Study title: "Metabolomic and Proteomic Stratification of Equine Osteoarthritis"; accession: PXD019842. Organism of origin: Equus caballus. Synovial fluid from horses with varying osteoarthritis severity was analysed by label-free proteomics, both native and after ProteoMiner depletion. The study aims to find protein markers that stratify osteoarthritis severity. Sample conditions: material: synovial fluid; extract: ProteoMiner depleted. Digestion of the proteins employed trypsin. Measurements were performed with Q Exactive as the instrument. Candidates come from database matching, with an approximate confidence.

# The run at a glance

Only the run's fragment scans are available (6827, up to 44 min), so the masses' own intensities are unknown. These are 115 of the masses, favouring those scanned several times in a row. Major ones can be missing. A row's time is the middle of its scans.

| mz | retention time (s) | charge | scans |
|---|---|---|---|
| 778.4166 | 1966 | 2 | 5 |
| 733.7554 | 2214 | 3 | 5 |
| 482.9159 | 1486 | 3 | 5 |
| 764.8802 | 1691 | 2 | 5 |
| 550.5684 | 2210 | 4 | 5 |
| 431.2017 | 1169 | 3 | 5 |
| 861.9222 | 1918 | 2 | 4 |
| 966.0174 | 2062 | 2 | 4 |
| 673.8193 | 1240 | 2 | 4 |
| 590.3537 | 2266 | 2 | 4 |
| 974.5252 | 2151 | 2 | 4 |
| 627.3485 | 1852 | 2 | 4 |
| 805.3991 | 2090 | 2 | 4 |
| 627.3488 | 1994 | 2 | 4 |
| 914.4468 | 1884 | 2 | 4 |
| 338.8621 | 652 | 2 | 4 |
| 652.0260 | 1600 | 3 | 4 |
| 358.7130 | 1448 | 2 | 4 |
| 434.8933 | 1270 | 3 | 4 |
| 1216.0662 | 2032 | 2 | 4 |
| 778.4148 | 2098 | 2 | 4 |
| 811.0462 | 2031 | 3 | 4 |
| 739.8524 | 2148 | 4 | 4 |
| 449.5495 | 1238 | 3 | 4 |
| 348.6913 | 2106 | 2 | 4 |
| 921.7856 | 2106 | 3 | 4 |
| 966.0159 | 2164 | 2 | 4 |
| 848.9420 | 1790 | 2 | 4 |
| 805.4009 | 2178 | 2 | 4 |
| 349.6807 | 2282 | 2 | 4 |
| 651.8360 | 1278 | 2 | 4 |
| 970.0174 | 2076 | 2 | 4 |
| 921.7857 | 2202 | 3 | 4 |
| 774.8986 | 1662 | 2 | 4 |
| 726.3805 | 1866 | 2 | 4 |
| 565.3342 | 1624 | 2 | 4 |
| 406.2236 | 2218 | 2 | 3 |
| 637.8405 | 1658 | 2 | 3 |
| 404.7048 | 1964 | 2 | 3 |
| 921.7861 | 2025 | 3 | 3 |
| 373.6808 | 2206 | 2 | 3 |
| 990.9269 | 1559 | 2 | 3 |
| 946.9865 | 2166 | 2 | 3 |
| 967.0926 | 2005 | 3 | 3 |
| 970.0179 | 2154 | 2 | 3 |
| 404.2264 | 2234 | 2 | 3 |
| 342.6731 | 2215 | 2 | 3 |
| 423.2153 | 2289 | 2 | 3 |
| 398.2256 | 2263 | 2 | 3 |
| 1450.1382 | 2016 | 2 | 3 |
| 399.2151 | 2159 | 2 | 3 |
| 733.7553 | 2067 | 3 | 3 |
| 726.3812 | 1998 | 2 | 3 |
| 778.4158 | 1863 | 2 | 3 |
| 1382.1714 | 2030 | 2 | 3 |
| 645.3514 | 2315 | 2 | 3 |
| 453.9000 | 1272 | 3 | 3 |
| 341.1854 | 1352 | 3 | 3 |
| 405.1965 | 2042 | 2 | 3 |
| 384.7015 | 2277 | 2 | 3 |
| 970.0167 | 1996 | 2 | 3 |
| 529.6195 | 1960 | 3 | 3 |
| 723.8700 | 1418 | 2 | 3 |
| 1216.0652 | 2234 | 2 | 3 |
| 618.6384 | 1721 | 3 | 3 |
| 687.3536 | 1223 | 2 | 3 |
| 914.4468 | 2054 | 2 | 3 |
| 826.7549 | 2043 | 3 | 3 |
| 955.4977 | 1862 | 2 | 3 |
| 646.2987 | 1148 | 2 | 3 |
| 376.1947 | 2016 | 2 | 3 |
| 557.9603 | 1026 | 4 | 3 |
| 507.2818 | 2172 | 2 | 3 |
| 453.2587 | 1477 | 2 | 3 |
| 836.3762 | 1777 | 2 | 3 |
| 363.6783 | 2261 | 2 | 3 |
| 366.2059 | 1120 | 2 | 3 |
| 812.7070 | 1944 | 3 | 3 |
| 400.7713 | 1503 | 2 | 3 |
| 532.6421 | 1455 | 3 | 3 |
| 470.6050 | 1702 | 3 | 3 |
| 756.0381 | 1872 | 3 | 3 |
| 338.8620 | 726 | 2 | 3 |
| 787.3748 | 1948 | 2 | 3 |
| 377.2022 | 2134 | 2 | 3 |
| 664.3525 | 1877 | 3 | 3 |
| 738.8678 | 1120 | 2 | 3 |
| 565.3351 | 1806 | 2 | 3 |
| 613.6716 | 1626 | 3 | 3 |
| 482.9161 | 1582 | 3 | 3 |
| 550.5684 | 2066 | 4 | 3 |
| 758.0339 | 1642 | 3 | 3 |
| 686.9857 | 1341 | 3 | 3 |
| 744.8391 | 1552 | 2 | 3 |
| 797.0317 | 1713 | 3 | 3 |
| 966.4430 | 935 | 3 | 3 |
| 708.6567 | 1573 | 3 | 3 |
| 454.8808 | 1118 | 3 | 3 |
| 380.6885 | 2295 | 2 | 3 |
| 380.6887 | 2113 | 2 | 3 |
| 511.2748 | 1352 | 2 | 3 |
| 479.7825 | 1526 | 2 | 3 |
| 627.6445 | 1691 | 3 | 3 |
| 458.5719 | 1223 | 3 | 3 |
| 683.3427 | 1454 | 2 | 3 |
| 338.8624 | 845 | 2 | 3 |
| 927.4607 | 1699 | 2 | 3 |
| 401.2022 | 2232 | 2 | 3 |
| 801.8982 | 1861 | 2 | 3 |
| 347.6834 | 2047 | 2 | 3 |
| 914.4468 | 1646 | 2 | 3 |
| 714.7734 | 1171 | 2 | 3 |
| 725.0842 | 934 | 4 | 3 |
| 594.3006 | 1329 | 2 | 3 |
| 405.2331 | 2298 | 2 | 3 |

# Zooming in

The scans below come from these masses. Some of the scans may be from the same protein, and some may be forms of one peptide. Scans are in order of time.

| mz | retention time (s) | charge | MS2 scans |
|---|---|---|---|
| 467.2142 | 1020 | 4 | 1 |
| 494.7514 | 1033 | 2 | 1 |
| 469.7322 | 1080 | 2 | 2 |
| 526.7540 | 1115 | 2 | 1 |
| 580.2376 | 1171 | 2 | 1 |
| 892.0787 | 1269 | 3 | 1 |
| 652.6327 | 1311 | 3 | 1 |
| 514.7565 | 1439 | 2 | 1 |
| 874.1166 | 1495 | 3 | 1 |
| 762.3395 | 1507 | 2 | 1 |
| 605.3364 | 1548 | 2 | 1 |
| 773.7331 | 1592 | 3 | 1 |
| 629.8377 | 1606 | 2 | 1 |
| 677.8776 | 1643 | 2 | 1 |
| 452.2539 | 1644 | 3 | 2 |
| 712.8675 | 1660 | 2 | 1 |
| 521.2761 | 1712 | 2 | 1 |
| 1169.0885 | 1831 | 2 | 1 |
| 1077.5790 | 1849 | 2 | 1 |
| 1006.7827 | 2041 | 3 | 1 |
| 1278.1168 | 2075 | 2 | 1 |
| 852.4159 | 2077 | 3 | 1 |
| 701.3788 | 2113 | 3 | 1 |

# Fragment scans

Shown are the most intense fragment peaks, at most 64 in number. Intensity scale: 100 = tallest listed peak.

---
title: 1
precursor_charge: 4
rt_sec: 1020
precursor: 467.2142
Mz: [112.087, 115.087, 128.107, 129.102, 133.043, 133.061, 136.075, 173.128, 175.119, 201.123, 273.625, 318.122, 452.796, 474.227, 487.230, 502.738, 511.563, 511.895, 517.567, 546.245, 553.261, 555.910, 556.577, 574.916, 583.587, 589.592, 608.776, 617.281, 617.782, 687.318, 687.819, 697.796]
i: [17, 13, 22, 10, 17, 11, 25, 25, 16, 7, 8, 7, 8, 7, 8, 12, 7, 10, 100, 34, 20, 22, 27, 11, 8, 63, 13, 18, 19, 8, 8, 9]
Candidate: VTDC(cam)RETGSSRAPNC(cam)R
Confidence: firm, 99%
Other candidates: nothing close
Source protein: Ribonuclease 4 (RNASE4, W0UVF5)
Fragment annotation: {"imm. R-NH3": 112.09, "imm. C(cam)": 133.04, "a2": 173.13, "y1": 175.12, "b2": 201.12, "y4(2+)": 273.63, "y2-NH3": 318.12, "y8(2+)": 474.23, "y9(2+)": 502.74, "y13(3+)": 517.57, "y4": 546.25, "y10(2+)": 553.26, "y14(3+)": 555.91, "y15(3+)": 589.59, "y11-H2O(2+)": 608.78, "y5": 617.28, "y11(2+)": 617.78, "y12-NH3(2+)": 687.32, "y12-NH3(2+)+i": 687.82}

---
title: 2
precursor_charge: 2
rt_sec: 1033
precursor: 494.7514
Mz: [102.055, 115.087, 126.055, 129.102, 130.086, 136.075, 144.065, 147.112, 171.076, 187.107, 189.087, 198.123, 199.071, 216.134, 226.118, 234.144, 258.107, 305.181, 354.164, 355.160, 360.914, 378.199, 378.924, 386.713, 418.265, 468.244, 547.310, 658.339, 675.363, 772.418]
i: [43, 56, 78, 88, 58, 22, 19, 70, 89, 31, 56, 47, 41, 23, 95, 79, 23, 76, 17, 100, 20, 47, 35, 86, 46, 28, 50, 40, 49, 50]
Candidate: ESPQEIASK
Confidence: firm, 99%
Other candidates: nothing close
Source protein: Sorbitol dehydrogenase (SORD, A0A9L0SY64)
Fragment annotation: {"a1": 102.06, "y1-H2O": 129.10, "y1-NH3": 130.09, "y1": 147.11, "a2": 189.09, "int. PQ-CO": 198.12, "b2-H2O": 199.07, "y2-H2O": 216.13, "int. PQ": 226.12, "y2": 234.14, "int. QE": 258.11, "y3": 305.18, "int. PQE": 355.16, "y7-NH3(2+)": 378.20, "y7(2+)": 386.71, "y4": 418.27, "int. PQEI": 468.24, "y5": 547.31, "y6-NH3": 658.34, "y6": 675.36, "y7": 772.42}

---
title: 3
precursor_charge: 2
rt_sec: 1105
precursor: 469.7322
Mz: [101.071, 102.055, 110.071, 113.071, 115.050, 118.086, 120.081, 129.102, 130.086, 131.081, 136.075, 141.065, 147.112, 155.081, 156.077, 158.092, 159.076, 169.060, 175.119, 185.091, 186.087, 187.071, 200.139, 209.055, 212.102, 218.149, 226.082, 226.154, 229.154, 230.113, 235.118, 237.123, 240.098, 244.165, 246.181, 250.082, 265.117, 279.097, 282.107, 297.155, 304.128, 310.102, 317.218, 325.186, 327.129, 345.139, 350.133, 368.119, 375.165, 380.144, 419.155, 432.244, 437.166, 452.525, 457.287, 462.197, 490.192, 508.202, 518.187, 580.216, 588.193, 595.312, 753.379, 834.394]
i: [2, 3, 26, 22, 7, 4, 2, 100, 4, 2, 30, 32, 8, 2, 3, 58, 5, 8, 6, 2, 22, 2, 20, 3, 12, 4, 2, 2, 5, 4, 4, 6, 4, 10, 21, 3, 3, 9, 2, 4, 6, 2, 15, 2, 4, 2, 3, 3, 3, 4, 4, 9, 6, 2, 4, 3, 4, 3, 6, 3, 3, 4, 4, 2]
Candidate: NAGTYDAKV
Confidence: firm, 99%
Other candidates: nothing close
Source protein: Tubulin polymerization-promoting protein family member 3 (TPPP3, A0A9L0T629)
Fragment annotation: {"y1": 118.09, "imm. Y": 136.08, "a2": 158.09, "b2-NH3": 169.06, "b2": 186.09, "int. AGT-H2O": 212.10, "b3-NH3": 226.08, "y2-NH3": 229.15, "int. AGT": 230.11, "y2": 246.18, "y3": 317.22, "b4-NH3": 327.13, "int. YDA": 350.13, "int. TYD": 380.14, "y4": 432.24, "int. GTYD": 437.17, "b5-NH3": 490.19, "y5": 595.31, "y7": 753.38}

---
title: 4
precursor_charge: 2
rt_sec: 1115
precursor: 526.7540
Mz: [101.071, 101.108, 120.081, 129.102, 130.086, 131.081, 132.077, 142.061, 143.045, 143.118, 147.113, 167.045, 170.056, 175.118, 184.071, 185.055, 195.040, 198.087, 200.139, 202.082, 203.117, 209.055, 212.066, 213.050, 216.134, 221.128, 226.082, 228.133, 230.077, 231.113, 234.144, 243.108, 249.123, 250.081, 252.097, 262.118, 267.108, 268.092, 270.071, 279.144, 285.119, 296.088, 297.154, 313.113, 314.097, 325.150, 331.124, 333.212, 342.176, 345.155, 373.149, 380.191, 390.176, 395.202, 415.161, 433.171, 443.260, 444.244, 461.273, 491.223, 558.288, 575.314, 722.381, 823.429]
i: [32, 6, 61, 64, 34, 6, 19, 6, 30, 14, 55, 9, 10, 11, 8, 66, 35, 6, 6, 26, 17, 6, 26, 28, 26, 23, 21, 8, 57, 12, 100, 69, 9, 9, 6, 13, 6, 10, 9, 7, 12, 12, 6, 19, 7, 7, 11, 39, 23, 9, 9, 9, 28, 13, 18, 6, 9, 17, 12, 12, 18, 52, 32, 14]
Candidate: DNTFNQVSK
Confidence: firm, 99%
Other candidates: nothing close
Source protein: Fibrinogen alpha chain (FGA, A0A3Q2HTG2)
Fragment annotation: {"imm. Q": 101.07, "imm. K": 101.11, "imm. F": 120.08, "y1-H2O": 129.10, "y1-NH3": 130.09, "y1": 147.11, "int. QV-CO": 200.14, "a2": 202.08, "b2-H2O": 212.07, "b2-NH3": 213.05, "y2-H2O": 216.13, "int. TF-CO": 221.13, "int. QV": 228.13, "b2": 230.08, "int. TF-H2O": 231.11, "y2": 234.14, "int. NQ": 243.11, "int. TF": 249.12, "int. FN": 262.12, "b3-H2O": 313.11, "b3-NH3": 314.10, "b3": 331.12, "y3": 333.21, "int. NQV": 342.18, "int. FNQ": 390.18, "y4-H2O": 443.26, "y4-NH3": 444.24, "y4": 461.27, "int. TFNQ": 491.22, "y5-NH3": 558.29, "y5": 575.31, "y6": 722.38, "y7": 823.43}

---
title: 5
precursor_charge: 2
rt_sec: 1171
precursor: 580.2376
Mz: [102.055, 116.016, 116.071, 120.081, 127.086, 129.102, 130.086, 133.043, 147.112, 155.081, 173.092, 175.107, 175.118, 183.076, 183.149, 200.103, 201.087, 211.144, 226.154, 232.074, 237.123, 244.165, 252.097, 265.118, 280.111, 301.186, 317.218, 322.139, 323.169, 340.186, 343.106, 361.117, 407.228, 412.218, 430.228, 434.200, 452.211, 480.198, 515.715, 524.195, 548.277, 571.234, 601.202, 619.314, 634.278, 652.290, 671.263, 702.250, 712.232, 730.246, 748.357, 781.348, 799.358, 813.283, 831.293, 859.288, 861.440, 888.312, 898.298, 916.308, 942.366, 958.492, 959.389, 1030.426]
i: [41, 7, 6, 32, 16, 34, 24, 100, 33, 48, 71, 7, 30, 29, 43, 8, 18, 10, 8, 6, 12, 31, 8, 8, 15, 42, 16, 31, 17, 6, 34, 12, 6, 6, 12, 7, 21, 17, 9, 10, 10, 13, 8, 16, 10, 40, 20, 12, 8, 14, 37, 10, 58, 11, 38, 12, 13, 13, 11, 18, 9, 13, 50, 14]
Candidate: EAC(cam)FAEEGPK with a sodium ion in place of a proton (+21.982 Da) (unlocalised)
Confidence: good, 90%
Other candidates: nothing close
Source protein: Albumin (ALB, P35747)
Fragment annotation: {"a1": 102.06, "imm. F": 120.08, "int. GP-CO": 127.09, "y1-H2O": 129.10, "y1-NH3": 130.09, "imm. C(cam)": 133.04, "y1": 147.11, "int. GP": 155.08, "a2": 173.09, "b2-H2O": 183.08, "b2": 201.09, "y2-H2O": 226.15, "int. AC(cam)": 232.07, "y2": 244.17, "y3": 301.19, "b3-H2O": 343.11, "b3": 361.12, "y4-H2O": 412.22, "y4": 430.23, "y8(2+)": 480.20, "y9(2+)": 515.72, "prec-H2O(2+)": 571.23, "y6-H2O": 634.28, "y6": 652.29, "a6": 702.25, "b6-H2O": 712.23, "b6": 730.25, "y7-H2O": 781.35, "y7": 799.36, "a7": 831.29, "b7": 859.29, "a8": 888.31, "b8-H2O": 898.30, "b8": 916.31, "y8-NH3": 942.37, "y8": 959.39, "y9": 1030.43}

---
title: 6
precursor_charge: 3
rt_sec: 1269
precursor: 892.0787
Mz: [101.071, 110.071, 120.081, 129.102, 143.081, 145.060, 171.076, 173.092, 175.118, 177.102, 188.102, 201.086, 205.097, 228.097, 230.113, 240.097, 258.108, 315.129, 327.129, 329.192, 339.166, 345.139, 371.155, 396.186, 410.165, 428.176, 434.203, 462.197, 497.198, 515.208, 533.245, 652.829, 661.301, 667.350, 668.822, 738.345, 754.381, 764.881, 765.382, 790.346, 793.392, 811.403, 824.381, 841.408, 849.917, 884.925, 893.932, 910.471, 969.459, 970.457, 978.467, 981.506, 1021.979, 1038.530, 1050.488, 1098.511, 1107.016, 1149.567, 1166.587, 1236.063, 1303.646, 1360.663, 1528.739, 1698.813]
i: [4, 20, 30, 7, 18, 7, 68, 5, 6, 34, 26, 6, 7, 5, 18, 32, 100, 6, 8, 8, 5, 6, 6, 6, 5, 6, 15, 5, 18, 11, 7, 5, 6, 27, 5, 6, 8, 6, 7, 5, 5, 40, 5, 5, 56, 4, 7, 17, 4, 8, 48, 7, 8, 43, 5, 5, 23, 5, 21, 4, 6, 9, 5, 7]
Candidate: GFP(ox)GSP(ox)GSP(ox)GSP(ox)GPAGHQGAVGSP(ox)GPAGPR
Confidence: fair, 65%
Other candidates: nothing close
Source protein: Collagen type III alpha 1 chain (COL3A1, A0A9L0T3T3), if the peptide is right
Fragment annotation: {"imm. Q": 101.07, "imm. H": 110.07, "imm. F": 120.08, "int. P(ox)G-CO": 143.08, "int. GS": 145.06, "int. P(ox)G": 171.08, "int. SP(ox)-CO": 173.09, "y1": 175.12, "a2": 177.10, "int. SP(ox)": 201.09, "b2": 205.10, "int. P(ox)GS-H2O": 240.10, "int. P(ox)GS": 258.11, "int. GSP(ox)G": 315.13, "y3": 329.19, "int. P(ox)GPA": 339.17, "int. SP(ox)GS": 345.14, "int. P(ox)GSP(ox)": 371.16, "int. P(ox)GPAG": 396.19, "int. P(ox)GSP(ox)G": 428.18, "a5": 434.20, "b5": 462.20, "int. P(ox)GSP(ox)GS": 515.21, "int. P(ox)GPAGH": 533.25, "y7": 667.35, "y8": 754.38, "y17(2+)": 764.88, "y17(2+)+i": 765.38, "y18(2+)": 793.39, "y9": 811.40, "y19-NH3(2+)": 841.41, "y19(2+)": 849.92, "y20-NH3(2+)": 884.93, "y10": 910.47, "y22-H2O(2+)": 969.46, "y22(2+)": 978.47, "y11": 981.51, "y23(2+)": 1021.98, "y12": 1038.53, "y24(2+)": 1050.49, "y25-NH3(2+)": 1098.51, "y25(2+)": 1107.02, "y13-NH3": 1149.57, "y13": 1166.59, "y14": 1303.65, "y15": 1360.66, "y19": 1698.81}

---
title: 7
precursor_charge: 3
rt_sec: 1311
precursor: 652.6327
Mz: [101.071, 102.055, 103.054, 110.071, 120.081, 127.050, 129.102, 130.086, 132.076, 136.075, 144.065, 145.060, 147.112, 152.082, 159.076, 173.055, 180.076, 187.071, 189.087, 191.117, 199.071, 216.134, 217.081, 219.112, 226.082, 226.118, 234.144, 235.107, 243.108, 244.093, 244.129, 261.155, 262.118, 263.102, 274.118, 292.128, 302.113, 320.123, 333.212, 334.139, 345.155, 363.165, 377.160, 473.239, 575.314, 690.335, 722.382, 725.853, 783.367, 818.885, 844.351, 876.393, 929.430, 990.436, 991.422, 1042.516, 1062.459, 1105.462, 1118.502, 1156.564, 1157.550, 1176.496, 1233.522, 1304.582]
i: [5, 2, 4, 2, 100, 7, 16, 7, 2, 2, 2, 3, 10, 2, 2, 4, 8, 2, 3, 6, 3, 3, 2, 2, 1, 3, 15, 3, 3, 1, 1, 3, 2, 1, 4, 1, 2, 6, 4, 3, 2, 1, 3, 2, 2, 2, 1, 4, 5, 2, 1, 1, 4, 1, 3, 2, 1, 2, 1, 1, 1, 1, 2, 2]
Compared with scan 4, this peptide measures about 903.38 Da heavier. The peaks in common include that scan's y1, y2, y3, y5 and y6.
Candidate: GDFADAGNRDNTFNQVSK
Confidence: firm, 99%
Other candidates: nothing close
Source protein: Fibrinogen alpha chain (FGA, A0A3Q2HTG2)
Fragment annotation: {"imm. Q": 101.07, "imm. F": 120.08, "y1-H2O": 129.10, "y1-NH3": 130.09, "a2": 145.06, "y1": 147.11, "int. AD-CO": 159.08, "b2": 173.06, "int. AD": 187.07, "int. FA-CO": 191.12, "y2-H2O": 216.13, "int. FA": 219.11, "y2": 234.14, "int. DF-CO": 235.11, "int. NQ": 243.11, "int. DAG": 244.09, "int. FN": 262.12, "int. DF": 263.10, "a3": 292.13, "b3-H2O": 302.11, "b3": 320.12, "y3": 333.21, "int. DFA": 334.14, "int. NTF-H2O": 345.16, "int. NTF": 363.17, "y5": 575.31, "y12(2+)": 690.34, "y6": 722.38, "y13(2+)": 725.85, "y14(2+)": 783.37, "y15(2+)": 818.89}

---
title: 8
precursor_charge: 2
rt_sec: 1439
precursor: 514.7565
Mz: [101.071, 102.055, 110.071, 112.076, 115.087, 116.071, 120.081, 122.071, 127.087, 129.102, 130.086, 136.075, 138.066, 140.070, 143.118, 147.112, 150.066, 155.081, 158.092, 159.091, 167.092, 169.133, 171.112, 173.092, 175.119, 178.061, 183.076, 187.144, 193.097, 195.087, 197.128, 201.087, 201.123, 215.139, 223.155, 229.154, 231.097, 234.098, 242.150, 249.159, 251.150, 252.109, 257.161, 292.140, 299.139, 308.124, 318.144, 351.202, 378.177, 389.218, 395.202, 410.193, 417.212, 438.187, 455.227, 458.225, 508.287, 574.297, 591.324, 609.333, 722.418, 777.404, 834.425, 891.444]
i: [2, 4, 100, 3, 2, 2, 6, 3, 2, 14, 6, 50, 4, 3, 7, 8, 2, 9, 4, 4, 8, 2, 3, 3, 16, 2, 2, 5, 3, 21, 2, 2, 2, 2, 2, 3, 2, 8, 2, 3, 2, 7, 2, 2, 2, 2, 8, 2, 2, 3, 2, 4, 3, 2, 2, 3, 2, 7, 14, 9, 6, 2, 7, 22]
Candidate: HGGWPGYVR
Confidence: firm, 99%
Other candidates: nothing close
Source protein: Heat shock protein beta-1 (HSPB1, A0A3Q2GTN6)
Fragment annotation: {"imm. H": 110.07, "int. PG-CO": 127.09, "imm. Y": 136.08, "int. PG": 155.08, "y1-NH3": 158.09, "imm. W": 159.09, "a2": 167.09, "y1": 175.12, "b2": 195.09, "b3-H2O": 234.10, "b3": 252.11, "y2-NH3": 257.16, "int. PGY": 318.14, "a4": 410.19, "int. PGYV": 417.21, "b4": 438.19, "y5-NH3": 574.30, "y5": 591.32, "y6": 777.40, "y7": 834.43, "y8": 891.44}

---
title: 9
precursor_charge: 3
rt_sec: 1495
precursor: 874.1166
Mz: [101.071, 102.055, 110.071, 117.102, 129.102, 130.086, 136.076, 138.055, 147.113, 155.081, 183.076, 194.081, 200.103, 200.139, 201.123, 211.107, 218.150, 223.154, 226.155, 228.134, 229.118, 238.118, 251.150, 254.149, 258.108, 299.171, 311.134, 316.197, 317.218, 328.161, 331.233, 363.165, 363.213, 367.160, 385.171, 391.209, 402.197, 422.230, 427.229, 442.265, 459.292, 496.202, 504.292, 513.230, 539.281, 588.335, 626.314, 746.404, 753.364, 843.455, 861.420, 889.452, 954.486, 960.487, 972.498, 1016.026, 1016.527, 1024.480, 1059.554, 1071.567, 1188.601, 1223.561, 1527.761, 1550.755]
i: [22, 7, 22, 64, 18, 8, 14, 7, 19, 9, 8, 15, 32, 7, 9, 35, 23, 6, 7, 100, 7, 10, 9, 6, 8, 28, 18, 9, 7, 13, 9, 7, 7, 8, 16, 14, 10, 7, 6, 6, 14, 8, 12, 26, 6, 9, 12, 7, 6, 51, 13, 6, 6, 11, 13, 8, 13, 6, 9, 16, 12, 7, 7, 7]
Candidate: VQAQYPGVHINNEVVEPSAEQIAK
Confidence: firm, 99%
Other candidates: nothing close
Source protein: Histamine N-methyltransferase (HNMT, F7ATK9)
Fragment annotation: {"imm. Q": 101.07, "imm. E": 102.06, "imm. H": 110.07, "y1-H2O": 129.10, "y1-NH3": 130.09, "imm. Y": 136.08, "y1": 147.11, "int. PG": 155.08, "int. QA": 200.10, "a2": 200.14, "y2-NH3": 201.12, "b2-NH3": 211.11, "y2": 218.15, "int. HI-CO": 223.15, "b2": 228.13, "int. EV": 229.12, "int. HI": 251.15, "int. PGV": 254.15, "int. EQ": 258.11, "b3": 299.17, "int. QAQ": 328.16, "y3": 331.23, "int. AQY": 363.17, "int. EPSA": 385.17, "int. PGVH": 391.21, "y8(2+)": 422.23, "b4": 427.23, "y4-NH3": 442.27, "y4": 459.29, "int. PGVHI": 504.29, "int. PSAEQ": 513.23, "y5": 588.34, "int. PSAEQI": 626.31, "y7": 746.40, "y8": 843.46, "b16(2+)": 889.45, "y9-H2O": 954.49, "y9": 972.50, "y19(2+)": 1016.03, "y19(2+)+i": 1016.53, "y10": 1071.57, "y22-NH3(2+)": 1188.60, "y14": 1527.76}

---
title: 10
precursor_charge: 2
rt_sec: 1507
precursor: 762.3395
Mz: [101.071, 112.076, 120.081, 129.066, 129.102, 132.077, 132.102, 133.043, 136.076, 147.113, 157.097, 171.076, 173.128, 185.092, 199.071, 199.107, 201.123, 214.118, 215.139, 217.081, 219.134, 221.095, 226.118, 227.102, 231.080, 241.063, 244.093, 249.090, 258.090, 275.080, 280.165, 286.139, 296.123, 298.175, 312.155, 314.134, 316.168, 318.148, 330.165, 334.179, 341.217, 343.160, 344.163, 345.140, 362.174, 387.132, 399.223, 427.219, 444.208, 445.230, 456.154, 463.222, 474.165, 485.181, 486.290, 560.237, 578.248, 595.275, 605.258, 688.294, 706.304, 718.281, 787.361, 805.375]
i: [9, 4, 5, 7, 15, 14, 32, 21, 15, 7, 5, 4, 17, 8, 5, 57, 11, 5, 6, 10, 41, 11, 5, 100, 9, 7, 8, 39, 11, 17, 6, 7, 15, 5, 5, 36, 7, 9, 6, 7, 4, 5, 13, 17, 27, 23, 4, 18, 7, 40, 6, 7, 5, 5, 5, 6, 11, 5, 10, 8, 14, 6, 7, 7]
Candidate: M(ox)TITDQVNC(cam)PESL
Confidence: firm, 99%
Other candidates: nothing close
Source protein: Apolipoprotein D (APOD, A0A9L0SZP4)
Fragment annotation: {"imm. Q": 101.07, "y1": 132.10, "imm. C(cam)": 133.04, "b2-CH4SO": 185.09, "y2-H2O": 201.12, "y2": 219.13, "a2": 221.10, "b2-H2O": 231.08, "b2": 249.09, "int. PES-H2O": 296.12, "b3-CH4SO": 298.18, "int. PES": 314.13, "y3-H2O": 330.17, "a3": 334.18, "int. DQV": 343.16, "b3-H2O": 344.16, "int. TDQ": 345.14, "b3": 362.17, "int. C(cam)PE": 387.13, "b4-CH4SO": 399.22, "y4-H2O": 427.22, "int. TDQV": 444.21, "y4": 445.23, "b4": 463.22, "int. C(cam)PES": 474.17, "b5-H2O": 560.24, "b5": 578.25, "y5": 605.26, "b6-H2O": 688.29, "b6": 706.30, "b7-H2O": 787.36, "b7": 805.38}

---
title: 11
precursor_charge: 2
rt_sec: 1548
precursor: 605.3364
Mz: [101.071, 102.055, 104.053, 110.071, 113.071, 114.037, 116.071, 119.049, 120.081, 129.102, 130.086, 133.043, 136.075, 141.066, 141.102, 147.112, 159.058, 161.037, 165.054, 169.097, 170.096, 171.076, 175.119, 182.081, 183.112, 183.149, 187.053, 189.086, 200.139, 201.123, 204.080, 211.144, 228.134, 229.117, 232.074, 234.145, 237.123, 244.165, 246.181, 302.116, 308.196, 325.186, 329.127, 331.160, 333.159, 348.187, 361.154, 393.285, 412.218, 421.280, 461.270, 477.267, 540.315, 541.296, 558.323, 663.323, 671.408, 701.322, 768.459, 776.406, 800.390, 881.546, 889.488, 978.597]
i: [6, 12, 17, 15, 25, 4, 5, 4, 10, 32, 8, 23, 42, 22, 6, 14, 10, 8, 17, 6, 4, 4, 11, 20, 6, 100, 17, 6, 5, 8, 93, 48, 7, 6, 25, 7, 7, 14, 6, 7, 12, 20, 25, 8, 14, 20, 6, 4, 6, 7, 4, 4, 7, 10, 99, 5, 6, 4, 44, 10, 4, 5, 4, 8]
Candidate: C(cam)APLPLPLNSK
Confidence: firm, 99%
Other candidates: nothing close
Source protein: Coagulation factor XIII B chain (F13B, A0A9L0S2P1)
Fragment annotation: {"y1-H2O": 129.10, "y1-NH3": 130.09, "a1": 133.04, "y1": 147.11, "a2": 204.08, "b2": 232.07, "y2": 234.15, "int. PLP": 308.20, "int. PLN": 325.19, "b3": 329.13, "y3-NH3": 331.16, "y3": 348.19, "int. PLNS": 412.22, "int. PLPL": 421.28, "y4": 461.27, "y5-H2O": 540.32, "y5-NH3": 541.30, "y5": 558.32, "y6": 671.41, "y7": 768.46, "y8": 881.55, "y9": 978.60}

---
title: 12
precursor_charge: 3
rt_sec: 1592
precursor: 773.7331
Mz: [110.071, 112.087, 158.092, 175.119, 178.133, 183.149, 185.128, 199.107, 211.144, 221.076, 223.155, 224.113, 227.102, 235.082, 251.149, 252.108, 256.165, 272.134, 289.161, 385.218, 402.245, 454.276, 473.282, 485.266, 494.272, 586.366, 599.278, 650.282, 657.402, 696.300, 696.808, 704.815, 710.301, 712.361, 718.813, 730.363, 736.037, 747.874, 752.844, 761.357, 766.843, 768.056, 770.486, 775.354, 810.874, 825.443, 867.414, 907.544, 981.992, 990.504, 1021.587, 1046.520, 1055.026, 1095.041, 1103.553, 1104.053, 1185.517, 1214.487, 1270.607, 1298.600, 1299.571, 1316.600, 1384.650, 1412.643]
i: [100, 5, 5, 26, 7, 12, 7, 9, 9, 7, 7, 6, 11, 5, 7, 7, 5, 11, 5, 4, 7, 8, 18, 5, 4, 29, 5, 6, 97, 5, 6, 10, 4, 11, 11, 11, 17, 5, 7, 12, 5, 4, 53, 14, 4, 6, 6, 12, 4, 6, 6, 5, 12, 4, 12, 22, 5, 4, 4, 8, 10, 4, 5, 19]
Candidate: LPESERLPC(cam)SENHLALALNR
Confidence: firm, 99%
Other candidates: nothing close
Source protein: Albumin (ALB, P35747)
Fragment annotation: {"imm. H": 110.07, "imm. R-NH3": 112.09, "y1-NH3": 158.09, "y1": 175.12, "a2": 183.15, "int. LA": 185.13, "int. PE-CO": 199.11, "b2": 211.14, "int. HL-CO": 223.16, "int. NH-CO": 224.11, "int. PE": 227.10, "int. HL": 251.15, "int. NH": 252.11, "int. ALA": 256.17, "y2-NH3": 272.13, "y2": 289.16, "y3-NH3": 385.22, "y3": 402.25, "y8(2+)": 454.28, "y4": 473.28, "y5": 586.37, "int. PESER": 599.28, "y6": 657.40, "b6": 712.36, "y19(3+)": 736.04, "y13(2+)": 747.87, "b13-NH3(2+)": 766.84, "prec-NH3(3+)": 768.06, "y7": 770.49, "b13(2+)": 775.35, "b7": 825.44, "b15(2+)": 867.41, "y8": 907.54, "y17-NH3(2+)": 981.99, "y17(2+)": 990.50, "y9": 1021.59, "y18-NH3(2+)": 1046.52, "y18(2+)": 1055.03, "y19-NH3(2+)": 1095.04, "y19(2+)": 1103.55, "y19(2+)+i": 1104.05, "a11": 1270.61, "b11": 1298.60, "a12": 1384.65, "b12": 1412.64}

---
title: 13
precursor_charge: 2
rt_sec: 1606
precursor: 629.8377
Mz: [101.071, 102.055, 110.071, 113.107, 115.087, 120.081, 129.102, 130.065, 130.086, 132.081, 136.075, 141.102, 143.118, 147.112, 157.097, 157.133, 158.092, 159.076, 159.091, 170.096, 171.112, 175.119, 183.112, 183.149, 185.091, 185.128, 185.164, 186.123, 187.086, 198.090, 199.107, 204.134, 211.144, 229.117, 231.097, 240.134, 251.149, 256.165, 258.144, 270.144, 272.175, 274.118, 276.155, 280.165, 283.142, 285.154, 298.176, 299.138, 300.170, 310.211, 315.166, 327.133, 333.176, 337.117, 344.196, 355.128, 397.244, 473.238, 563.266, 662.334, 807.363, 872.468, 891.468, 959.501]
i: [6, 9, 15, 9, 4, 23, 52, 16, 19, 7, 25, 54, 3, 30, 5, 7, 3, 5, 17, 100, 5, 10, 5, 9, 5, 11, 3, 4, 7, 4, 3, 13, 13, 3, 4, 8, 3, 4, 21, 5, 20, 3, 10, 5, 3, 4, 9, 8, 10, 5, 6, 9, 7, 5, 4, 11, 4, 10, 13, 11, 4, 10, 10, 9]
Candidate: IWSPLVTEEGK
Confidence: firm, 99%
Other candidates: nothing close
Source protein: PDZ and LIM domain 1 (PDLIM1, A0A9L0S3Z5)
Fragment annotation: {"imm. E": 102.06, "y1-H2O": 129.10, "y1-NH3": 130.09, "y1": 147.11, "imm. W": 159.09, "y2-H2O": 186.12, "y2": 204.13, "a2": 272.18, "int. SPL-H2O": 280.17, "int. SPL": 298.18, "b2": 300.17, "int. PLV": 310.21, "y3-H2O": 315.17, "y3": 333.18, "int. SPLV": 397.24, "y5": 563.27, "y6": 662.33, "y8": 872.47, "y9": 959.50}

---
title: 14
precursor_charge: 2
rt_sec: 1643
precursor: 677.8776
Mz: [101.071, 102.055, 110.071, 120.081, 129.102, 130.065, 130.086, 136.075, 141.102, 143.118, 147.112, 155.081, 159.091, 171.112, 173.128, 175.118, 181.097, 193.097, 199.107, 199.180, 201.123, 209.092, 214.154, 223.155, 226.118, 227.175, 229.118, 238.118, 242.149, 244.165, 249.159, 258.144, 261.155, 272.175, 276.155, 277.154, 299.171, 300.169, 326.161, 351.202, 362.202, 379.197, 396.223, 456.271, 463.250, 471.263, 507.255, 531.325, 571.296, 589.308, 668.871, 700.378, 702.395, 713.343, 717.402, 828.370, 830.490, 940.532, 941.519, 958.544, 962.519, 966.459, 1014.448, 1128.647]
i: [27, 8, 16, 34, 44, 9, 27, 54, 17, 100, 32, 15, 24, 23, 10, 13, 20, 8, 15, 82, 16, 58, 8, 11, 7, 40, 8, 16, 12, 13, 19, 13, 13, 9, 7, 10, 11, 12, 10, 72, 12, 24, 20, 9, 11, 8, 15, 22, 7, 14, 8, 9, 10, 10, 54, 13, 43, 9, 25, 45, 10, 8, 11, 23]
Candidate: EPGLQIWRVEK
Confidence: firm, 99%
Other candidates: nothing close
Source protein: Gelsolin (GSN, Q28372)
Fragment annotation: {"imm. Q": 101.07, "a1": 102.06, "y1-H2O": 129.10, "y1-NH3": 130.09, "y1": 147.11, "imm. W": 159.09, "a2": 199.11, "b2-H2O": 209.09, "y2-H2O": 258.14, "y2": 276.16, "int. GLQ": 299.17, "b4-H2O": 379.20, "int. PGLQ": 396.22, "int. IWR": 456.27, "y7-NH3(2+)": 471.26, "b5-H2O": 507.26, "y4": 531.33, "int. WRVE": 571.30, "prec-H2O(2+)": 668.87, "y5-NH3": 700.38, "y5": 717.40, "y6": 830.49, "y7-H2O": 940.53, "y7-NH3": 941.52, "y7": 958.54, "b8-H2O": 962.52, "y9": 1128.65}

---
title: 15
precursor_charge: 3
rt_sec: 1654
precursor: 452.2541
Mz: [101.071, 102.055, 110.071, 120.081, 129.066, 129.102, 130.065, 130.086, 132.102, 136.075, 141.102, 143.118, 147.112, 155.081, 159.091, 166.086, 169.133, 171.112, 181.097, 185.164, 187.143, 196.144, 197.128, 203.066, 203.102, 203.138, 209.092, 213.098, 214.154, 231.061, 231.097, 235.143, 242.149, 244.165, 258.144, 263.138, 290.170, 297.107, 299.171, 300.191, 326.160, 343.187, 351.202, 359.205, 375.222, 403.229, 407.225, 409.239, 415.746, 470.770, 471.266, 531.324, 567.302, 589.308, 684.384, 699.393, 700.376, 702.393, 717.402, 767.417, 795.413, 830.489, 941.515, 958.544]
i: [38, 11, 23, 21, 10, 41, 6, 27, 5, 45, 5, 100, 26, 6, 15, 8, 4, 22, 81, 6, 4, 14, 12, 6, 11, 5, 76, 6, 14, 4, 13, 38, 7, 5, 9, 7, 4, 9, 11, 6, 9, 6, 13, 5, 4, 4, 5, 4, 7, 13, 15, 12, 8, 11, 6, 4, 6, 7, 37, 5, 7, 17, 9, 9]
The same neutral mass as scan 14, at another charge and at about the same time. Recurring here: that scan's y1, y4, y5, y6 and y7.
Candidate: EPGLQIWRVEK
Confidence: firm, 99%
Other candidates: nothing close
Source protein: Gelsolin (GSN, Q28372)
Fragment annotation: {"imm. Q": 101.07, "a1": 102.06, "y1-H2O": 129.10, "y1-NH3": 130.09, "y1": 147.11, "imm. W": 159.09, "b2-H2O": 209.09, "y2-H2O": 258.14, "int. GLQ": 299.17, "y5(2+)": 359.21, "y3": 375.22, "y10(3+)": 409.24, "y6(2+)": 415.75, "y7-H2O(2+)": 470.77, "y7-NH3(2+)": 471.27, "y4": 531.32, "y5-H2O": 699.39, "y5-NH3": 700.38, "y5": 717.40, "y6": 830.49, "y7-NH3": 941.52, "y7": 958.54}

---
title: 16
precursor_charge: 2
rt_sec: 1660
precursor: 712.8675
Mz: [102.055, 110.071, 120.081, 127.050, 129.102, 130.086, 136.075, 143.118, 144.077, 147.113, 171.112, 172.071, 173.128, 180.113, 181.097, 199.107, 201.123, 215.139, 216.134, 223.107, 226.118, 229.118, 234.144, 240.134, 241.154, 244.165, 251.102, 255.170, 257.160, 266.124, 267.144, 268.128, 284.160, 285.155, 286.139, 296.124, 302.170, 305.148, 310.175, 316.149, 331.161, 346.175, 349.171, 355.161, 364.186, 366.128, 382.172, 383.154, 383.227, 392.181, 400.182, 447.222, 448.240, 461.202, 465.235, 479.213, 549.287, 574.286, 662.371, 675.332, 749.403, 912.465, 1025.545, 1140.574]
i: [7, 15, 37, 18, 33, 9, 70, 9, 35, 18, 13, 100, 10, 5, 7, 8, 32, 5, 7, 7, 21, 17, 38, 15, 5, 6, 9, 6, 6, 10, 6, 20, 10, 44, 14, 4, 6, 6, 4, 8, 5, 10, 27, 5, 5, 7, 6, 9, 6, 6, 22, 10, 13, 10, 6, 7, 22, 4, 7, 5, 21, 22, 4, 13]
Candidate: NGIDIYSLTVDSK
Confidence: firm, 99%
Other candidates: nothing close
Source protein: Inter-alpha-trypsin inhibitor heavy chain 4 (ITIH4, A0A3Q2H3F6)
Fragment annotation: {"y1-H2O": 129.10, "y1-NH3": 130.09, "imm. Y": 136.08, "int. GI-CO": 143.12, "a2": 144.08, "y1": 147.11, "int. GI": 171.11, "b2": 172.07, "int. SL-CO": 173.13, "int. SL": 201.12, "int. LT": 215.14, "y2-H2O": 216.13, "int. YS-CO": 223.11, "int. ID": 229.12, "y2": 234.14, "int. YS": 251.10, "a3": 257.16, "b3-H2O": 267.14, "b3-NH3": 268.13, "int. SLT-H2O": 284.16, "b3": 285.16, "int. GID": 286.14, "int. SLT": 302.17, "int. TVD": 316.15, "y3-H2O": 331.16, "int. IYS-H2O": 346.18, "y3": 349.17, "int. IYS": 364.19, "b4-H2O": 382.17, "b4-NH3": 383.15, "int. DIY": 392.18, "b4": 400.18, "y4": 448.24, "int. YSLT": 465.24, "int. DIYS": 479.21, "y5": 549.29, "y6": 662.37, "y7": 749.40, "y8": 912.47, "y9": 1025.55, "y10": 1140.57}

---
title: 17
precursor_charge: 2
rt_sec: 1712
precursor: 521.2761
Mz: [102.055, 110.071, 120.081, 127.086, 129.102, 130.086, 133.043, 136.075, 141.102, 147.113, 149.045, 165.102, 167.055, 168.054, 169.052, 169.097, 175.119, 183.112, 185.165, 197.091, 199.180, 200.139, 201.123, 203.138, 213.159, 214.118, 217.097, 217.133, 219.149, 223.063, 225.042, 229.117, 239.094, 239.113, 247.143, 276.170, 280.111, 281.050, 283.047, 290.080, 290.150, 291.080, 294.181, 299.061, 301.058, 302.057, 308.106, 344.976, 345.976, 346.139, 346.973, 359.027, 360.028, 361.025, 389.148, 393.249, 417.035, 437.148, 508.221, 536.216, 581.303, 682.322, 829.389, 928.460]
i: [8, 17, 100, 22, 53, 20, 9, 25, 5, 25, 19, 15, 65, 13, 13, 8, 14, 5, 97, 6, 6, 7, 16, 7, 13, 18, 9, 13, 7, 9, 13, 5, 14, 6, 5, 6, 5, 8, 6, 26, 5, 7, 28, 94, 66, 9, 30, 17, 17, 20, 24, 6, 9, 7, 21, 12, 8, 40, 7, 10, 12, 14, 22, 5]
Candidate: LVFC(cam)EVFK
Confidence: firm, 99%
Other candidates: nothing close
Source protein: Glutamine synthetase (GLUL, A0A9L0SUV0)
Fragment annotation: {"imm. E": 102.06, "imm. F": 120.08, "y1-H2O": 129.10, "y1-NH3": 130.09, "imm. C(cam)": 133.04, "y1": 147.11, "a2": 185.17, "b2": 213.16, "y2-H2O": 276.17, "y2": 294.18, "int. C(cam)EV": 389.15, "y3": 393.25, "int. FC(cam)E": 437.15, "int. VFC(cam)E": 536.22, "y5": 682.32, "y6": 829.39, "y7": 928.46}

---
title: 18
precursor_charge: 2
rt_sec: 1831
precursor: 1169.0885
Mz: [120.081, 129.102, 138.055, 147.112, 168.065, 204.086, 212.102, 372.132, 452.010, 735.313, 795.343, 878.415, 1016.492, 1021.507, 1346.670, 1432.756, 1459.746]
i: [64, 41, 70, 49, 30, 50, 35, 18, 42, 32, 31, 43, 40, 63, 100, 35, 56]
Candidate: FNVFREVEPVELPNC(cam)NFVK
Confidence: tentative, 60%
Other candidates: nothing close
Source protein: Paraoxonase (PON1, A0A9L0T0M3), if the peptide is right
Fragment annotation: {"imm. F": 120.08, "y1-H2O": 129.10, "y1": 147.11, "int. PN": 212.10, "int. PNC(cam)": 372.13, "y7": 878.42, "b8": 1021.51, "b11": 1346.67, "b12": 1459.75}

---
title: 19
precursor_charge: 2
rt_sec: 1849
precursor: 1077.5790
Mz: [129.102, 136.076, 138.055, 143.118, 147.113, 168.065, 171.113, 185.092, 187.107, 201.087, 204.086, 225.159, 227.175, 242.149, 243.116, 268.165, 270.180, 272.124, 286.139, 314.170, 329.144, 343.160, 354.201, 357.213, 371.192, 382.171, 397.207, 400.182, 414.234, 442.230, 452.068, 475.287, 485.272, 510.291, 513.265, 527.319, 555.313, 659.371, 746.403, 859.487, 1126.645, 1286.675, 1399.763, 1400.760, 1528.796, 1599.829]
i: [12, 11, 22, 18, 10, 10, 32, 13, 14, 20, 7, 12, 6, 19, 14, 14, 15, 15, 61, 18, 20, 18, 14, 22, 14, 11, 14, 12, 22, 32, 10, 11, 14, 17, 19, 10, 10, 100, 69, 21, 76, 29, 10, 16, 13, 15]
Candidate: LGDVGIAELC(cam)PGLLSPSSQLK
Confidence: firm, 99%
Other candidates: nothing close
Source protein: Ribonuclease inhibitor (RNH1, A0A3Q2GW51)
Fragment annotation: {"y1-H2O": 129.10, "a2": 143.12, "y1": 147.11, "b2": 171.11, "int. SP": 185.09, "int. AE": 201.09, "int. LL": 227.18, "int. QL": 242.15, "int. PGL": 268.17, "int. VGI": 270.18, "int. GDV": 272.12, "b3": 286.14, "int. IAE": 314.17, "int. GDVG": 329.14, "int. GIAE": 371.19, "int. PSSQ": 400.18, "a5": 414.23, "b5": 442.23, "y4": 475.29, "int. PSSQL": 513.27, "a6": 527.32, "b6": 555.31, "y6": 659.37, "y7": 746.40, "y8": 859.49, "y11": 1126.65, "y12": 1286.68, "y13": 1399.76, "y13+i": 1400.76, "y14": 1528.80, "y15": 1599.83}

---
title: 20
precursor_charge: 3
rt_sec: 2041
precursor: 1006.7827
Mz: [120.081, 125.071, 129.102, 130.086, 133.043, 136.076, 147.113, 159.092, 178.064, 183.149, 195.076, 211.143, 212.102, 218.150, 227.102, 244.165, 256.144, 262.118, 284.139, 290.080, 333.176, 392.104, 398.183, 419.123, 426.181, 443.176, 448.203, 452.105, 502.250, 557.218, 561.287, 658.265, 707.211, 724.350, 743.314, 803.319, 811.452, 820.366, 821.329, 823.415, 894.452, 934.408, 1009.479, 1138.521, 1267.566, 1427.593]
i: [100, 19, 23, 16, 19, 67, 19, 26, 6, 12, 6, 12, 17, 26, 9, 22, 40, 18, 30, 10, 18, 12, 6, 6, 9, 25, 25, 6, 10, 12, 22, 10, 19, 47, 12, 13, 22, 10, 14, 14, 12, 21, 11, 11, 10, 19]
Candidate: NPETDTYILFNPWC(cam)EEDAVYLDDAK
Confidence: firm, 99%
Other candidates: nothing close
Source protein: Coagulation factor XIII A chain (F13A1, F6UZI2)
Fragment annotation: {"imm. F": 120.08, "y1-H2O": 129.10, "y1-NH3": 130.09, "imm. C(cam)": 133.04, "imm. Y": 136.08, "y1": 147.11, "imm. W": 159.09, "b2-NH3": 195.08, "b2": 212.10, "y2": 218.15, "int. PE": 227.10, "int. PW-CO": 256.14, "int. FN": 262.12, "int. PW": 284.14, "int. C(cam)E": 290.08, "y3": 333.18, "int. NPW": 398.18, "int. C(cam)EE": 419.12, "int. PETD": 443.18, "y4": 448.20, "b5": 557.22, "y5": 561.29, "b6": 658.27, "y6": 724.35, "b7-H2O": 803.32, "b7": 821.33, "y7": 823.42, "y8": 894.45, "b8": 934.41, "y9": 1009.48, "y10": 1138.52, "y11": 1267.57, "y12": 1427.59}
Apparently also in the isolation window: C(cam)C(cam)AEADPPAC(cam)YATVFDQFTPLVEEPK/3 at m/z 1005.78, with y2 244.17, b3 392.10, y4 502.25, b6 707.21, y7 811.45

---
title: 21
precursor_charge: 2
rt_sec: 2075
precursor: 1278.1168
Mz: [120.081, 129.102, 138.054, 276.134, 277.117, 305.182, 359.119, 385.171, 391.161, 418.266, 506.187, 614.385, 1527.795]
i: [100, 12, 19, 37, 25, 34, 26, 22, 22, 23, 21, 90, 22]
Candidate: EFFQDDVFPDTAITWEPVLSAK
Confidence: tentative, 60%
Other candidates: nothing close
Source protein: Coronin (CORO7, F7ALQ9), if the peptide is right
Fragment annotation: {"imm. F": 120.08, "y1-H2O": 129.10, "int. FQ": 276.13, "b2": 277.12, "y3": 305.18, "int. QDD": 359.12, "int. PDTA": 385.17, "int. FQD": 391.16, "y4": 418.27, "int. FQDD": 506.19, "y6": 614.39, "y14": 1527.80}

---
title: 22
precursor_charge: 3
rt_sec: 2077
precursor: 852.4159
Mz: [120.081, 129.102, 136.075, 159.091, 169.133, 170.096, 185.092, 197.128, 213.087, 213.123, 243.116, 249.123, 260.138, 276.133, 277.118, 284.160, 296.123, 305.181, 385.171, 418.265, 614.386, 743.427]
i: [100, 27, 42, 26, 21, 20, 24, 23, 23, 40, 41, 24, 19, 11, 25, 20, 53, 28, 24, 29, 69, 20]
Candidate: EFFQDDVFPDTAITWEPVLSAK
Confidence: tentative, 60%
Other candidates: nothing close
Source protein: Coronin (CORO7, F7ALQ9), if the peptide is right
Fragment annotation: {"imm. F": 120.08, "y1-H2O": 129.10, "imm. W": 159.09, "int. PV-CO": 169.13, "int. PD-CO": 185.09, "int. PV": 197.13, "int. PD": 213.09, "a2": 249.12, "int. FQ": 276.13, "b2": 277.12, "y3": 305.18, "int. PDTA": 385.17, "y4": 418.27, "y6": 614.39, "y7": 743.43}

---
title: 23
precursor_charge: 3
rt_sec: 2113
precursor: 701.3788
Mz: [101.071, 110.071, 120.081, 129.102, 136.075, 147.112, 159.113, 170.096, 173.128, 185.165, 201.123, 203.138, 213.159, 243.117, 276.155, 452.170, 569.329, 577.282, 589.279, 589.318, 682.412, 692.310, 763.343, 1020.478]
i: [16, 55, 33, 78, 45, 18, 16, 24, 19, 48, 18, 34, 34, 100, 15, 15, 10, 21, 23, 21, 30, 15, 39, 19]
Candidate: LVLEQVVTSIASVADTAEEK
Confidence: good, 90%
Other candidates: nothing close
Source protein: Importin 5 (IPO5, F7C5S4)
Fragment annotation: {"imm. Q": 101.07, "y1-H2O": 129.10, "y1": 147.11, "a2": 185.17, "b2": 213.16, "y2": 276.16, "y5": 577.28, "b6": 682.41, "y6": 692.31, "y7": 763.34, "y10": 1020.48}

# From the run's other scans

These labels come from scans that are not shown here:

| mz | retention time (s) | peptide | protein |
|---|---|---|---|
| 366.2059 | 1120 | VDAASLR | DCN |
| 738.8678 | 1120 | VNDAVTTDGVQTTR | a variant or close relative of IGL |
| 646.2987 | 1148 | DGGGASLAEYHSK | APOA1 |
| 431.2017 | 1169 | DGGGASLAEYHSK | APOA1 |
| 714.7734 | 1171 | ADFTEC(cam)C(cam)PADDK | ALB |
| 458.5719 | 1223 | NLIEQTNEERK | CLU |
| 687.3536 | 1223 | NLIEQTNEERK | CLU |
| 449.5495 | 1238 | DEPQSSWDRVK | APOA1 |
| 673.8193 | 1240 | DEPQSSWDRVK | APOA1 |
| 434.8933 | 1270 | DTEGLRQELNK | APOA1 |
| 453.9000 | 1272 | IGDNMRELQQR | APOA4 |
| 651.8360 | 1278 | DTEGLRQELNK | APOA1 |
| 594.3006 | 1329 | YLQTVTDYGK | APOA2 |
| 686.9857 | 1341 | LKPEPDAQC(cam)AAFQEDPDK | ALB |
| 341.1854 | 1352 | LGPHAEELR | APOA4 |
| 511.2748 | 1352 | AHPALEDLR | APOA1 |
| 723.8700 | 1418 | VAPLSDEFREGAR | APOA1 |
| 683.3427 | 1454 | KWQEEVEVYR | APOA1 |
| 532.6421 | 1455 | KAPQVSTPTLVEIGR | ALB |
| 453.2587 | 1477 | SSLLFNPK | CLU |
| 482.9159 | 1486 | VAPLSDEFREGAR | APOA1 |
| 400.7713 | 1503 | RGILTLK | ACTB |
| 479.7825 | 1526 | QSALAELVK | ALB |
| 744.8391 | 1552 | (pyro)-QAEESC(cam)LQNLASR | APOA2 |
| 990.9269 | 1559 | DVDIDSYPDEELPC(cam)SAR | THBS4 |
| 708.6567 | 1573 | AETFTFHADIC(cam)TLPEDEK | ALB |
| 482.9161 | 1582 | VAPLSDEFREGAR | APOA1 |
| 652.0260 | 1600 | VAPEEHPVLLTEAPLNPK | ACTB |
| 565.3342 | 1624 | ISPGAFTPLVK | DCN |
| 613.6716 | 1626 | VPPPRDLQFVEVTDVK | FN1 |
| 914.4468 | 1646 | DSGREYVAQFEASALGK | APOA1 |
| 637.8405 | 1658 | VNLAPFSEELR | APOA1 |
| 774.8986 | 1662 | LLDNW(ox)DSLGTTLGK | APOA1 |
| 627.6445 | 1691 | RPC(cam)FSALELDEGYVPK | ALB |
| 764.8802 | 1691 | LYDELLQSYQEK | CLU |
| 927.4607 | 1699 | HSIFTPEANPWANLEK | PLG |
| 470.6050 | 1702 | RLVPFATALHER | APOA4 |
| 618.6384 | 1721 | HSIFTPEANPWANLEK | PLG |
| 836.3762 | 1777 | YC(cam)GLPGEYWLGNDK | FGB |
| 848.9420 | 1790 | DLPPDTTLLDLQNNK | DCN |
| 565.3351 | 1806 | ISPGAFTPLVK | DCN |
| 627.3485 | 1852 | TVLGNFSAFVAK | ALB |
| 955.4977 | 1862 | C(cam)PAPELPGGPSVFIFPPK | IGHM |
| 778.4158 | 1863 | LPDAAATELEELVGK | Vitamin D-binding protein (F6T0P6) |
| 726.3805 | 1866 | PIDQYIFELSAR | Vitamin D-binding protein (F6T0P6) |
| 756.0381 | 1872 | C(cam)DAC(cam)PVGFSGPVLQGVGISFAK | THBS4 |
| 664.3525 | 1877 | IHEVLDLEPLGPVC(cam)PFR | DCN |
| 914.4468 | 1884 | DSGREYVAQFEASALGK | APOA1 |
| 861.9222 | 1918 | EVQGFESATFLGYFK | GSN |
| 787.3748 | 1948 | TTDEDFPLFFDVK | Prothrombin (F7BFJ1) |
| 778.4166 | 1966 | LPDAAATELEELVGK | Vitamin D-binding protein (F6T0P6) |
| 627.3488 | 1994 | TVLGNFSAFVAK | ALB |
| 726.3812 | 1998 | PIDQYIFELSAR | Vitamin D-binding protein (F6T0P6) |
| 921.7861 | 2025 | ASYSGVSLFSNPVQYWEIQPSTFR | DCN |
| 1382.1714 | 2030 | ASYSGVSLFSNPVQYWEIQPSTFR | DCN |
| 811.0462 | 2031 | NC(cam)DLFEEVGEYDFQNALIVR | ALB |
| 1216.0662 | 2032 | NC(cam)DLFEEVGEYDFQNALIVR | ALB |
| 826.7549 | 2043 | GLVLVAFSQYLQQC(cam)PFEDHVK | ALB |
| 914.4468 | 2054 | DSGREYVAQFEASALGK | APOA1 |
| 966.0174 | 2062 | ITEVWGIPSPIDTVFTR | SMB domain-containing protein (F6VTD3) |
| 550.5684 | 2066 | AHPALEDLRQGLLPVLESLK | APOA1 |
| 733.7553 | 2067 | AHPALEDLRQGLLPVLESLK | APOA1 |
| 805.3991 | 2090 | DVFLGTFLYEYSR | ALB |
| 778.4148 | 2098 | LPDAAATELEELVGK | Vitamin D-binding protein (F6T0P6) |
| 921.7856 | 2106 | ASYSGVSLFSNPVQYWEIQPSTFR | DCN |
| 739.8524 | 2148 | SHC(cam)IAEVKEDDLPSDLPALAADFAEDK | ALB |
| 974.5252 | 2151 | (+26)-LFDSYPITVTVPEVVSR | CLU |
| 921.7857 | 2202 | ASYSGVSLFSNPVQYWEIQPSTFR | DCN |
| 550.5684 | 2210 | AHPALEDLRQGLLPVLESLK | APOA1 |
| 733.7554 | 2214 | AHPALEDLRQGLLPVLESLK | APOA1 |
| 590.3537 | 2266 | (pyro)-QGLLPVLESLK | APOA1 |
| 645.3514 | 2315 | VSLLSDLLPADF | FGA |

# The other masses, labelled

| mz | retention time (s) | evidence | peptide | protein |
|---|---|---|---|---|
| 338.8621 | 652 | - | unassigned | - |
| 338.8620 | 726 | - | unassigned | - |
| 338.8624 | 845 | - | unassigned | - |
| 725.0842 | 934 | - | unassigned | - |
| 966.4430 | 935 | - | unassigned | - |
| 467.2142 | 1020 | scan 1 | VTDC(cam)RETGSSRAPNC(cam)R | RNASE4 |
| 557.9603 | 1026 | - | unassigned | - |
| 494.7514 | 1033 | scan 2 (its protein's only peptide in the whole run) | ESPQEIASK | SORD (rests on one peptide) |
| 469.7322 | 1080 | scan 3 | NAGTYDAKV | TPPP3 |
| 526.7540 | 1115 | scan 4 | DNTFNQVSK | FGA |
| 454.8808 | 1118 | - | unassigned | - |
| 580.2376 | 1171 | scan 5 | EAC(cam)FAEEGPK with a sodium ion in place of a proton (+21.982 Da); the site is not settled | ALB |
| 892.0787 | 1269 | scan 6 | GFP(ox)GSP(ox)GSP(ox)GSP(ox)GPAGHQGAVGSP(ox)GPAGPR (uncertain) | COL3A1, if the peptide is right |
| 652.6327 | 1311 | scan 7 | GDFADAGNRDNTFNQVSK | FGA |
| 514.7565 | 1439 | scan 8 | HGGWPGYVR | HSPB1 |
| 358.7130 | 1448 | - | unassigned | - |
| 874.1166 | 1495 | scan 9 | VQAQYPGVHINNEVVEPSAEQIAK | HNMT |
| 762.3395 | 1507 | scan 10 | M(ox)TITDQVNC(cam)PESL | APOD |
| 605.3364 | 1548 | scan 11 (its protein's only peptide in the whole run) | C(cam)APLPLPLNSK | F13B (rests on one peptide) |
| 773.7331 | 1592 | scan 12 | LPESERLPC(cam)SENHLALALNR | ALB |
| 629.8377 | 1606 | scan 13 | IWSPLVTEEGK | PDLIM1 |
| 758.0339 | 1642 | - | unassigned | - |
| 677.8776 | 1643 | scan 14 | EPGLQIWRVEK | GSN |
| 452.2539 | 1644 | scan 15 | EPGLQIWRVEK | GSN |
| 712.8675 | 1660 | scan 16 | NGIDIYSLTVDSK | ITIH4 |
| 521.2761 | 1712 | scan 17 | LVFC(cam)EVFK | GLUL |
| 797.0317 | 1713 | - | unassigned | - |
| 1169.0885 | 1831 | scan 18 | FNVFREVEPVELPNC(cam)NFVK (uncertain) | PON1, if the peptide is right |
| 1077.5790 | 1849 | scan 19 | LGDVGIAELC(cam)PGLLSPSSQLK | RNH1 |
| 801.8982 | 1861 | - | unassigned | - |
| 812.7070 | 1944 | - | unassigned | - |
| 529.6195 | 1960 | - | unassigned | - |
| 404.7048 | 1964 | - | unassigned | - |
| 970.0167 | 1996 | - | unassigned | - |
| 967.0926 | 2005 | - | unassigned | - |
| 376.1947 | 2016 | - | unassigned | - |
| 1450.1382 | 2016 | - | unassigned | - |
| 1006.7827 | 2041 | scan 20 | NPETDTYILFNPWC(cam)EEDAVYLDDAK | F13A1 |
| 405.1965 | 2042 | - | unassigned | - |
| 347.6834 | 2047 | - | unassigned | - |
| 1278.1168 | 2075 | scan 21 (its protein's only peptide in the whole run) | EFFQDDVFPDTAITWEPVLSAK (uncertain) | CORO7, if the peptide is right (rests on one peptide) |
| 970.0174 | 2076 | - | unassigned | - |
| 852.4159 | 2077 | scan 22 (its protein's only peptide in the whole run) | EFFQDDVFPDTAITWEPVLSAK (uncertain) | CORO7, if the peptide is right (rests on one peptide) |
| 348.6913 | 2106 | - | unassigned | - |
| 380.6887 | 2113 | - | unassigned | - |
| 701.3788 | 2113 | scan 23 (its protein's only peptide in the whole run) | LVLEQVVTSIASVADTAEEK | IPO5 (rests on one peptide) |
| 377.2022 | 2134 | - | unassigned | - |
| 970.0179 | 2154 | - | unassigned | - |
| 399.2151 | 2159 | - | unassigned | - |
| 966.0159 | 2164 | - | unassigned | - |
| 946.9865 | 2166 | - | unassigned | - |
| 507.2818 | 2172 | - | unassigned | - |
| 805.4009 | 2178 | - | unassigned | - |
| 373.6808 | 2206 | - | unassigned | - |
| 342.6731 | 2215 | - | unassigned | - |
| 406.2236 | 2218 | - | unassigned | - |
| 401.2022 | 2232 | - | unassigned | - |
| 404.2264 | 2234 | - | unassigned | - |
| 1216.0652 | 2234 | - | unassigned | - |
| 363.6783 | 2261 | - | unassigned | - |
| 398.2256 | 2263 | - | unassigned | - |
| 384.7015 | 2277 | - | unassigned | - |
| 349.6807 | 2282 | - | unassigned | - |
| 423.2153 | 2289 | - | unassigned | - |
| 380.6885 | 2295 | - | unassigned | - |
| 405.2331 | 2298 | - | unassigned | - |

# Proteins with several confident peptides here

- Scans 4 and 7: 2 peptides of Fibrinogen alpha chain (FGA, A0A3Q2HTG2). These scans cover residues 112-129 of its 733 residues.
- Scans 5 and 12: 2 peptides of Albumin (ALB, P35747). These scans cover residues 463-482 and 588-597 of its 607 residues.